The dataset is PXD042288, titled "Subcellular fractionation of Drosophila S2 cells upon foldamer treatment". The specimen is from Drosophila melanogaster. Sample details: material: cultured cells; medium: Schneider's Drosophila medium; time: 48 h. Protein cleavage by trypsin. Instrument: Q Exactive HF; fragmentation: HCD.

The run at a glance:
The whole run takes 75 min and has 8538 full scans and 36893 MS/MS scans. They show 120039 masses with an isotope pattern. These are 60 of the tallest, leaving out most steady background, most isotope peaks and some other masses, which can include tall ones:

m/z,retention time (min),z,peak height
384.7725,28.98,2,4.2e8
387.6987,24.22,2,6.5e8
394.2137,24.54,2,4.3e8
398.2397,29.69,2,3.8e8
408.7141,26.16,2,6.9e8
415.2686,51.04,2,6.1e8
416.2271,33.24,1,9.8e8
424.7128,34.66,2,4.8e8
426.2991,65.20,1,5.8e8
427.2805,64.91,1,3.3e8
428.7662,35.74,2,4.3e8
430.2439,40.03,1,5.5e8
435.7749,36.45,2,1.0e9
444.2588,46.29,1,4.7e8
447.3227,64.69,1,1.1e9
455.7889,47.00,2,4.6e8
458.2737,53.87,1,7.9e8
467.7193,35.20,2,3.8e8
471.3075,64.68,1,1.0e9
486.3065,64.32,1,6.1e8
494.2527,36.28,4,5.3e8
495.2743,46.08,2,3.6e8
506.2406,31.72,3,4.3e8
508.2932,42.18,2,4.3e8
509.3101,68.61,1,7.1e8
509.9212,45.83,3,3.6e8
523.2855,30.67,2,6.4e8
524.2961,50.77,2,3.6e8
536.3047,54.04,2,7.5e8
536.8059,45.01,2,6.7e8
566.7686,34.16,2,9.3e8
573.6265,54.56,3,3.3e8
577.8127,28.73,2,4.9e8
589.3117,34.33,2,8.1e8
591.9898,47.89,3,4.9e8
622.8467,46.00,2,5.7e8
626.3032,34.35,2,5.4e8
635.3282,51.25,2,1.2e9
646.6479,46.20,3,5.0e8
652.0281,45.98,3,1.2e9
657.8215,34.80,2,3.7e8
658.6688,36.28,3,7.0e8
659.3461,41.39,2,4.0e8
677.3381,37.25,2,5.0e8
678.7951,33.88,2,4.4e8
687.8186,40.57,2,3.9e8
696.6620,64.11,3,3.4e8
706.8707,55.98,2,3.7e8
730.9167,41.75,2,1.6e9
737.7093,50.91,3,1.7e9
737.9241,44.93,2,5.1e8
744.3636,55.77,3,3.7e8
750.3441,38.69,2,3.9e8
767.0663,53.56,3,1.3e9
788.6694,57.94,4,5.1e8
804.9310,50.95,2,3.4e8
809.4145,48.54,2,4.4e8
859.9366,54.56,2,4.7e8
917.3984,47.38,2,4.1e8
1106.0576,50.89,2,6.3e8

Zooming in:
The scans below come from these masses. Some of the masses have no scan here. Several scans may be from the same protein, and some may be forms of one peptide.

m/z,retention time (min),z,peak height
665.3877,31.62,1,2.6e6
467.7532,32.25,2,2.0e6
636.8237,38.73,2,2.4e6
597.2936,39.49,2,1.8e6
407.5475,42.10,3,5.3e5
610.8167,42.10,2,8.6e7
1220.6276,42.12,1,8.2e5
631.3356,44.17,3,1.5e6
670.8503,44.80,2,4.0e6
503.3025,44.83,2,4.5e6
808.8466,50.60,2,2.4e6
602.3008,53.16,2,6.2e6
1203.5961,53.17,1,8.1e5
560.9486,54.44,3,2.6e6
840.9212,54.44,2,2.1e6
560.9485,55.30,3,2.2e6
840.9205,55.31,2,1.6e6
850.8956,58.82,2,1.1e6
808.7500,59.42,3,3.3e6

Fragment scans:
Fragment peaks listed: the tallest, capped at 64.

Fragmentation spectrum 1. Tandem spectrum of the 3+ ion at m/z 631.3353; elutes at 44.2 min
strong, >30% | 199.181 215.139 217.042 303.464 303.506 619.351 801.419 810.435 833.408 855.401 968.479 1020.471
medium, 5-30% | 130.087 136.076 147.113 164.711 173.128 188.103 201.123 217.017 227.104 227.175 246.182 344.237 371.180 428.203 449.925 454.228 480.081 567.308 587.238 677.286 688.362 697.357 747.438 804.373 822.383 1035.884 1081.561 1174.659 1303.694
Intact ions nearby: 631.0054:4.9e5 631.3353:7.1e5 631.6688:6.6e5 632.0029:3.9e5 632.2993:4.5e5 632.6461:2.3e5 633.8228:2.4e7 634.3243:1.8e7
Proposed peptide: LLNTM(ox)EGEQLKPEFVK
Match probability: 85%
Other possibilities: -
Interpreted peaks:
y1-NH3	130.087
y1	147.113
a2	199.181
b2	227.175
y2	246.182
y5	619.351
y6	747.438
y14-CH4SO²⁺	801.419
y14²⁺	833.408
b10-CH4SO	1081.561
y10	1174.659
y11	1303.694

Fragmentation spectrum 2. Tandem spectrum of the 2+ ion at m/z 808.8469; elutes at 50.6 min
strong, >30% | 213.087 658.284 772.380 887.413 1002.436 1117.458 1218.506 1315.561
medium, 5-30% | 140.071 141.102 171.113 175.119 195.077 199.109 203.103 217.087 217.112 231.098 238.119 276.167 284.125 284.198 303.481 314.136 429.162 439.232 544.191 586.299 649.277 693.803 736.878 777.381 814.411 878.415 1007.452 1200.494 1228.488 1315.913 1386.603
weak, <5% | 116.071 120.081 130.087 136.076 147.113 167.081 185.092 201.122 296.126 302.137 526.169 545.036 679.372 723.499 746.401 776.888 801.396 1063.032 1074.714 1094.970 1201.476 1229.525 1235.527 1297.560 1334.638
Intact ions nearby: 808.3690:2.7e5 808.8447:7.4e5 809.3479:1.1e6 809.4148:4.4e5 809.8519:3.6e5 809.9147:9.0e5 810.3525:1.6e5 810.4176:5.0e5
Proposed peptide: ETAPTDDDWFYTR
Match probability: 99%
Other possibilities: -
Interpreted peaks:
imm. F	120.081
imm. Y	136.076
PT-CO internal	171.113
y1	175.119
PT internal	199.109
a2	203.103
b2-H2O	213.087
b2	231.098
y2	276.167
b3-H2O	284.125
PTD-H2O internal	296.126
b3	302.137
PTD internal	314.136
PTDD internal	429.162
y3	439.232
PTDDD internal	544.191
y4	586.299
y10-H2O²⁺	649.277
y10²⁺	658.284
y11²⁺	693.803
y5	772.380
y6	887.413
y7	1002.436
y8	1117.458
y9-H2O	1200.494
y9-NH3	1201.476
y9	1218.506
y10-H2O	1297.560
y10	1315.561
y11	1386.603

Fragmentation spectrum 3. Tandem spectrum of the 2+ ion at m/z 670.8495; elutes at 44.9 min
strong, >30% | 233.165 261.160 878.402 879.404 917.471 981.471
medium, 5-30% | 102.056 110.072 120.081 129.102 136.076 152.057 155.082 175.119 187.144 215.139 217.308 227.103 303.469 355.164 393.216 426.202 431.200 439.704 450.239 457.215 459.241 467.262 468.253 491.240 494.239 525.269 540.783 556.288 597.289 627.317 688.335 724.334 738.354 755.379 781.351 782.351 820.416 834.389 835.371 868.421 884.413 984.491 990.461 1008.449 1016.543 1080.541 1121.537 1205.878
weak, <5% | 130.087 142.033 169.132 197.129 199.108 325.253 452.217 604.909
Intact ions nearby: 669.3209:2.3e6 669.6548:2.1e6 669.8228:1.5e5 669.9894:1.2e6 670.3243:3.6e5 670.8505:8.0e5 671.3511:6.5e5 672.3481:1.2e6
Proposed peptide: IFVPEQAVYM(ox)K
Match probability: 99%
Other possibilities: -
Interpreted peaks:
imm. E	102.056
imm. F	120.081
y1-H2O	129.102
y1-NH3	130.087
imm. Y	136.076
a2	233.165
b2	261.160
PEQ internal	355.164
y3-CH4SO	393.216
PEQA internal	426.202
y3	457.215
y8-CH4SO²⁺	459.241
y8²⁺	491.240
PEQAV internal	525.269
y4	556.288
y5	627.317
PEQAVY internal	688.335
y6-NH3	738.354
y6	755.379
y7-CH4SO	820.416
y7	884.413
y8-CH4SO	917.471
y8	981.471
y9-CH4SO	1016.543
y9	1080.541

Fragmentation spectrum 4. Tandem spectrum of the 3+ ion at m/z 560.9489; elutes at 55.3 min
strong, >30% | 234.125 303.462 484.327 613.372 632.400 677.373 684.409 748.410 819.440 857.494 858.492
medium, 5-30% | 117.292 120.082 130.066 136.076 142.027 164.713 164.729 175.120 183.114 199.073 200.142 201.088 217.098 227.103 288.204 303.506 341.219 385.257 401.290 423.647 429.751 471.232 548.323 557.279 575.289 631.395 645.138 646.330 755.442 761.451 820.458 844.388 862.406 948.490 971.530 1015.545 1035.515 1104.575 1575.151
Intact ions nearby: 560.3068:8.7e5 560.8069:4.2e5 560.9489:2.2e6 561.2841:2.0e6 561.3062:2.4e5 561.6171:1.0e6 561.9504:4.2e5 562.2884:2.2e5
Proposed peptide: QVLM(ox)SASEAAEM(ox)ILR
Match probability: 99%
Other possibilities: -
Interpreted peaks:
y1	175.120
a2	200.142
y2	288.204
b3	341.219
y3	401.290
b4-NH3	471.232
y4	548.323
b5-H2O	557.279
b5	575.289
y5-CH4SO	613.372
b6	646.330
y5	677.373
y6-CH4SO	684.409
y6	748.410
y7-CH4SO	755.442
y7	819.440
b8-H2O	844.388
b8	862.406
y8	948.490
y9	1035.515
Looks chimeric with: NFPEFVPLR (2+, m/z 559.80): y3 385.257, y4 484.327, y5 631.395, y7 857.494

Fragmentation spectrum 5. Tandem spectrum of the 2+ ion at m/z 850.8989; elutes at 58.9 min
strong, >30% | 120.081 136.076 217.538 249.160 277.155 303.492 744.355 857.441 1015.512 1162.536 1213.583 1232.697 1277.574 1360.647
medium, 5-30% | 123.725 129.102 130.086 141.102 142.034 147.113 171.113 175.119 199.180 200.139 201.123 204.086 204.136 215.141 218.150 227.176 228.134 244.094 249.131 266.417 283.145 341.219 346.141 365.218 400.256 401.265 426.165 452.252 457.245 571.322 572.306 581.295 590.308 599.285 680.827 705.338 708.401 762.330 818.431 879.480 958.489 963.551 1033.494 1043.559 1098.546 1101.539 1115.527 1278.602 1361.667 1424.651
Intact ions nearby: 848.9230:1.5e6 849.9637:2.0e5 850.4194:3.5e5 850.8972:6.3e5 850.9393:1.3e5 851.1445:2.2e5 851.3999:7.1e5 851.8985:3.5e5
Proposed peptide: LYFDM(ox)GTLYESFAK
Match probability: 99%
Other possibilities: -
Interpreted peaks:
imm. F	120.081
y1-H2O	129.102
y1-NH3	130.086
imm. Y	136.076
y1	147.113
y2-H2O	200.139
y2-NH3	201.123
TL internal	215.141
y2	218.150
a2	249.160
b2	277.155
y3	365.218
YFD internal	426.165
y4	452.252
y5	581.295
y6	744.355
y7	857.441
y8	958.489
y9	1015.512
y10-CH4SO	1098.546
y10	1162.536
y11	1277.574
y12-CH4SO	1360.647
y12	1424.651
Looks chimeric with: GGIIDEQAVLDGLESGK (2+, m/z 850.94): y2 204.136, b3 228.134, b4 341.219, y7 705.338, y8 818.431

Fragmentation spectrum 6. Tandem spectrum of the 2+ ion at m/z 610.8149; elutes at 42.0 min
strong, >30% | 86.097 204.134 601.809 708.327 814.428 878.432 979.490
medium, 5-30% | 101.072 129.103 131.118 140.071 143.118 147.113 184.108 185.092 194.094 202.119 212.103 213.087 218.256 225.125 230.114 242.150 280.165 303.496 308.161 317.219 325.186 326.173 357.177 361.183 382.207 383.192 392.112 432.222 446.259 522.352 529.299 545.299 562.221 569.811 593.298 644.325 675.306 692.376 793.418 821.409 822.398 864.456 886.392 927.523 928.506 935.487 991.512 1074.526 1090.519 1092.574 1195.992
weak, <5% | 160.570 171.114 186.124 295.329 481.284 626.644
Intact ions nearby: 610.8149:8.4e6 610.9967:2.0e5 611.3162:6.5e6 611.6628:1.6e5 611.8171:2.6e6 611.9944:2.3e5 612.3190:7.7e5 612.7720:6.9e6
Proposed peptide: QTLGLDM(ox)ELGK
Match probability: 99%
Other possibilities: -
Interpreted peaks:
imm. L/I	86.097
a1	101.072
y1-H2O	129.103
LG-CO internal	143.118
y1	147.113
LG internal	171.114
y2-H2O	186.124
a2	202.119
y2	204.134
b2-H2O	212.103
b2-NH3	213.087
b2	230.114
y3	317.219
b3-H2O	325.186
b3-NH3	326.173
b4-H2O	382.207
b4-NH3	383.192
DM(ox)E internal	392.112
y4	446.259
y5-CH4SO	529.299
y5	593.298
p-H2O²⁺	601.809
y6-CH4SO	644.325
y6	708.327
y8-CH4SO	814.428
y7	821.409
y8	878.432
b8-H2O	886.392
y9-CH4SO	927.523
y9	991.512
b10	1074.526
y10	1092.574

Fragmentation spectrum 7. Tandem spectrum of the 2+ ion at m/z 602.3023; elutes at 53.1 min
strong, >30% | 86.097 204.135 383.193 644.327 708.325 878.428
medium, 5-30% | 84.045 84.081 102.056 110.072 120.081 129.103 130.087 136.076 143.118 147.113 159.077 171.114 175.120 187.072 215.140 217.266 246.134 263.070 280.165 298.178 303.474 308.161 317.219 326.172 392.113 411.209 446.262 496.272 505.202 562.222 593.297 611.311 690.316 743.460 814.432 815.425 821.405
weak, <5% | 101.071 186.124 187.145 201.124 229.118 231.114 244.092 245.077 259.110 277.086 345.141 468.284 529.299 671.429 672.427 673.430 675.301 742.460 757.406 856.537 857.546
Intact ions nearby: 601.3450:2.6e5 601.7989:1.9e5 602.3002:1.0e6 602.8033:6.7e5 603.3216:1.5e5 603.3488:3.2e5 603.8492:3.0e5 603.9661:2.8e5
Compared with scan 6, this peptide measures about 17.03 Da lighter. Shared peaks include that scan's y1, y2, y3, y4, y5, y6, y7 and y8.
Proposed peptide: (pyro)-QTLGLDM(ox)ELGK
Match probability: 99%
Other possibilities: -
Interpreted peaks:
a1	84.045
imm. K-NH3	84.081
imm. L/I	86.097
imm. Q	101.071
imm. E	102.056
y1-H2O	129.103
y1-NH3	130.087
LG-CO internal	143.118
y1	147.113
LG internal	171.114
y2-H2O	186.124
TL-CO internal	187.145
LD-CO internal	201.124
y2	204.135
TL internal	215.140
LD internal	229.118
DM(ox) internal	263.070
M(ox)E internal	277.086
a3	298.178
b3-H2O	308.161
y3	317.219
b3	326.172
b4	383.193
DM(ox)E internal	392.113
y7²⁺	411.209
y4	446.262
y5-CH4SO	529.299
y5	593.297
y6-CH4SO	644.327
y6-H2O	690.316
y6	708.325
y7-CH4SO	757.406
y8-CH4SO	814.432
y7	821.405
y8	878.428

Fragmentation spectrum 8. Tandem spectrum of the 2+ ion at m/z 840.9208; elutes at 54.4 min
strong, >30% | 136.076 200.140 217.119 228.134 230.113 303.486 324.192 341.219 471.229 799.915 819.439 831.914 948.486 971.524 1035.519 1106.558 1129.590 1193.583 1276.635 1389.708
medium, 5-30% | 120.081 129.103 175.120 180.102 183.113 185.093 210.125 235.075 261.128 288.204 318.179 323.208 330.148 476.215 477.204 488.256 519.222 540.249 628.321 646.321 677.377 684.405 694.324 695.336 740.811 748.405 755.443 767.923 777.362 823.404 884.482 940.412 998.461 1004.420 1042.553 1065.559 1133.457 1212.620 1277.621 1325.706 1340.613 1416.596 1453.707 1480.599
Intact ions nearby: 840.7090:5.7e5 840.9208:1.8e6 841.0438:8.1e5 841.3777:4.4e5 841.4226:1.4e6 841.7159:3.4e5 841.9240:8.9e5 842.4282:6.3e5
The same neutral mass as scan 4, at another charge. The peaks in common include scan 4's b6, y1, y2, y5, y6, y7, y8 and y9.
Proposed peptide: QVLM(ox)SASEAAEM(ox)ILR
Match probability: 99%
Other possibilities: -
Interpreted peaks:
y1	175.120
a2	200.140
b2-H2O	210.125
b2	228.134
M(ox)S internal	235.075
LM(ox) internal	261.128
y2	288.204
b3-H2O	323.208
b3-NH3	324.192
b3	341.219
b4-NH3	471.229
b4	488.256
b6-H2O	628.321
b6	646.321
y5	677.377
y6-CH4SO	684.405
y6	748.405
y7-CH4SO	755.443
y7	819.439
p-H2O²⁺	831.914
y8-CH4SO	884.482
y8	948.486
y9-CH4SO	971.524
y9	1035.519
y10-CH4SO	1042.553
y10	1106.558
y11-CH4SO	1129.590
y11	1193.583
y12	1340.613
y13-CH4SO	1389.708
y13	1453.707

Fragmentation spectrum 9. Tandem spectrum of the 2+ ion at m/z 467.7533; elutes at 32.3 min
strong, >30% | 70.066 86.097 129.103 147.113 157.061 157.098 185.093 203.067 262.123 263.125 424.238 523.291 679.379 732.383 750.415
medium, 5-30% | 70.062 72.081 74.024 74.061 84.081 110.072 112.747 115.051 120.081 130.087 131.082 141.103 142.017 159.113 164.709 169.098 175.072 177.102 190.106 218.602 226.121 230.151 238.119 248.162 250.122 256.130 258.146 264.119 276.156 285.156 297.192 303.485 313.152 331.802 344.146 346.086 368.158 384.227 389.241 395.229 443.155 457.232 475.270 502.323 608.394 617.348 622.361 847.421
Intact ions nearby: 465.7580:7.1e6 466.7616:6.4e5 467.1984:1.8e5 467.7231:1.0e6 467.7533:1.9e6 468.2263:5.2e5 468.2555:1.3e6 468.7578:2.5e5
Proposed peptide: SPAGVGAFTK
Match probability: 99%
Other possibilities: -
Interpreted peaks:
imm. P	70.066
imm. V	72.081
imm. T	74.061
imm. K-NH3	84.081
imm. F	120.081
y1-H2O	129.103
y1-NH3	130.087
PA-CO internal	141.103
y1	147.113
a2	157.098
PA internal	169.098
b2	185.093
PAG internal	226.121
y2-H2O	230.151
b3-H2O	238.119
y2	248.162
b3	256.130
a4	285.156
b4	313.152
y3	395.229
y9²⁺	424.238
y5	523.291
y6	622.361
y7	679.379
y8	750.415

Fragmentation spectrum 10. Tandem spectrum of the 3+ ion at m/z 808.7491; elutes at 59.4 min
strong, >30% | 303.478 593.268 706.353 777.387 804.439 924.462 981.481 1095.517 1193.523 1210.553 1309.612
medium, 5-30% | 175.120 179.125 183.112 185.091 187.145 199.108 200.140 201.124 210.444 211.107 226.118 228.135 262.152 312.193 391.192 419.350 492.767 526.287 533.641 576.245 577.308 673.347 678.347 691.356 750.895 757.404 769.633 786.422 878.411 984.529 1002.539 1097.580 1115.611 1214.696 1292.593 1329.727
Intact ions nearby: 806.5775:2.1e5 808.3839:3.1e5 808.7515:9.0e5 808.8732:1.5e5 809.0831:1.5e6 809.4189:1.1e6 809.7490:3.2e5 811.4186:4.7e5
Proposed peptide: LNPQHTIPTLVDNGFSIWESR
Match probability: 99%
Other possibilities: -
Interpreted peaks:
y1	175.120
SI-H2O internal	183.112
PT internal	199.108
a2	200.140
SI internal	201.124
b2-NH3	211.107
PQ internal	226.118
b2	228.135
y2	262.152
TIP internal	312.193
y3	391.192
b9-H2O²⁺	492.767
PTLVD internal	526.287
PQHTI internal	577.308
b6-H2O	673.347
b6	691.356
b14²⁺	750.895
y6	777.387
b7-H2O	786.422
b7	804.439
y7	924.462
y8	981.481
b9-H2O	984.529
b9	1002.539
y9	1095.517
y10-NH3	1193.523
y10	1210.553
b11	1214.696
y11-NH3	1292.593
y11	1309.612
b12	1329.727

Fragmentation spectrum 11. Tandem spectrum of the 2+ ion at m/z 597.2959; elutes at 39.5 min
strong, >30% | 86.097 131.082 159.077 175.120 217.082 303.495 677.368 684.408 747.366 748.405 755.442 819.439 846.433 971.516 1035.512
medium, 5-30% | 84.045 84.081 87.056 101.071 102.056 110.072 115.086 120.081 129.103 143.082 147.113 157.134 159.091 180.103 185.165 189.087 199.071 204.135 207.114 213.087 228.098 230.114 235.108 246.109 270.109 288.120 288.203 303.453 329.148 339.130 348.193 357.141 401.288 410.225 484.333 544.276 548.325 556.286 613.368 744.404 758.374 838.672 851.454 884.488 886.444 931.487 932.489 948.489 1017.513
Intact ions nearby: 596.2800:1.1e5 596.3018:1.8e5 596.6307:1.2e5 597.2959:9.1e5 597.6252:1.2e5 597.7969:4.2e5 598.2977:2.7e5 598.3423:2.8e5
Against scan 4, this peptide measures about 487.25 Da lighter. The peaks in common include scan 4's y2, y3, y4, y5, y6, y7, y8 and y9. Shifted by that mass: scan 4's b6 to 159.077 (b2 here).
Proposed peptide: SASEAAEM(ox)ILR
Match probability: 99%
Other possibilities: -
Interpreted peaks:
imm. E-H2O	84.045
imm. L/I	86.097
imm. E	102.056
AA-CO internal	115.086
a2	131.082
AA internal	143.082
b2	159.077
y1	175.120
SE-CO internal	189.087
SE-H2O internal	199.071
SE internal	217.082
b3-H2O	228.098
b3	246.109
ASE-H2O internal	270.109
ASE internal	288.120
y2	288.203
b4-H2O	357.141
y3	401.288
y7²⁺	410.225
y4	548.325
y5-CH4SO	613.368
y5	677.368
y6-CH4SO	684.408
y6	748.405
y7-CH4SO	755.442
y7	819.439
y8-CH4SO	884.488
y8	948.489
y9-CH4SO	971.516
y9-H2O	1017.513
y9	1035.512

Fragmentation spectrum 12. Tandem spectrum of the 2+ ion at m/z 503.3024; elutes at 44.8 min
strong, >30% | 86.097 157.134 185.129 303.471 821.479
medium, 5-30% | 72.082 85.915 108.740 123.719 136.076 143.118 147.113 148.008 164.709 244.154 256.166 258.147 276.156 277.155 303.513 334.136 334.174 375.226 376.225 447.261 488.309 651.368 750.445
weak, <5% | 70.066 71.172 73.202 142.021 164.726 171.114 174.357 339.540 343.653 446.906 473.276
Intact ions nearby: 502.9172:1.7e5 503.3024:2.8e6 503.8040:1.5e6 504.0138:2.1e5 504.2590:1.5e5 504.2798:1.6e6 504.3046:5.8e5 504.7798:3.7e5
Proposed peptide: AIAVYLVEK
Match probability: 99%
Other possibilities: -
Interpreted peaks:
imm. V	72.082
imm. L/I	86.097
imm. Y	136.076
AV-CO internal	143.118
y1	147.113
a2	157.134
AV internal	171.114
b2	185.129
b3	256.166
y2-H2O	258.147
y2	276.156
YL internal	277.155
y3	375.226
VYL internal	376.225
IAVY internal	447.261
y4	488.309
y5	651.368
y6	750.445
y7	821.479

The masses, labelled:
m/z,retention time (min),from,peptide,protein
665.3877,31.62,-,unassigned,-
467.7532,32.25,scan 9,SPAGVGAFTK,RpS19b
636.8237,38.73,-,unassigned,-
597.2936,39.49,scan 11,SASEAAEM(ox)ILR,CCT2
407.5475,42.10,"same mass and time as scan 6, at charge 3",QTLGLDM(ox)ELGK,CCT2
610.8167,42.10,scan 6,QTLGLDM(ox)ELGK,CCT2
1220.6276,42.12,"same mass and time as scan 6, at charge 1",QTLGLDM(ox)ELGK,CCT2
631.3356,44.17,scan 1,LLNTM(ox)EGEQLKPEFVK,GstD2
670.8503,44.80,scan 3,IFVPEQAVYM(ox)K,RpS19b
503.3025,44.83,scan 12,AIAVYLVEK,GstD2 (or a close relative)
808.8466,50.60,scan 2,ETAPTDDDWFYTR,RpS19b
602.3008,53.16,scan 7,(pyro)-QTLGLDM(ox)ELGK,CCT2
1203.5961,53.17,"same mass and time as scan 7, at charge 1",(pyro)-QTLGLDM(ox)ELGK,CCT2
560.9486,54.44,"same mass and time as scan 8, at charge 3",QVLM(ox)SASEAAEM(ox)ILR,CCT2
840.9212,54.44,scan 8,QVLM(ox)SASEAAEM(ox)ILR,CCT2
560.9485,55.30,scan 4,QVLM(ox)SASEAAEM(ox)ILR,CCT2
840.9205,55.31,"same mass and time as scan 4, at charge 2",QVLM(ox)SASEAAEM(ox)ILR,CCT2
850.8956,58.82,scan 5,LYFDM(ox)GTLYESFAK,GstD2
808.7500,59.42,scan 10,LNPQHTIPTLVDNGFSIWESR,GstD2 (or a close relative)

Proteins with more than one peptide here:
- Scans 1, 5, 10 and 12: 4 peptides of Glutathione S-transferase D2 (GstD2, Q9VG98). These scans cover residues 30-75 and 97-110 of its 215 residues. 2 of the peptides could also come from a close relative.
- Scans 2, 3 and 9: 3 peptides of Small ribosomal subunit protein eS19B (RpS19b, Q7KS38). These scans cover residues 28-38, 44-56 and 68-77 of its 155 residues.
- Scans 4, 6, 7, 8 and 11: 3 peptides of T-complex protein 1 subunit beta (CCT2, Q9W392). These scans cover residues 474-484 and 502-516 of its 535 residues.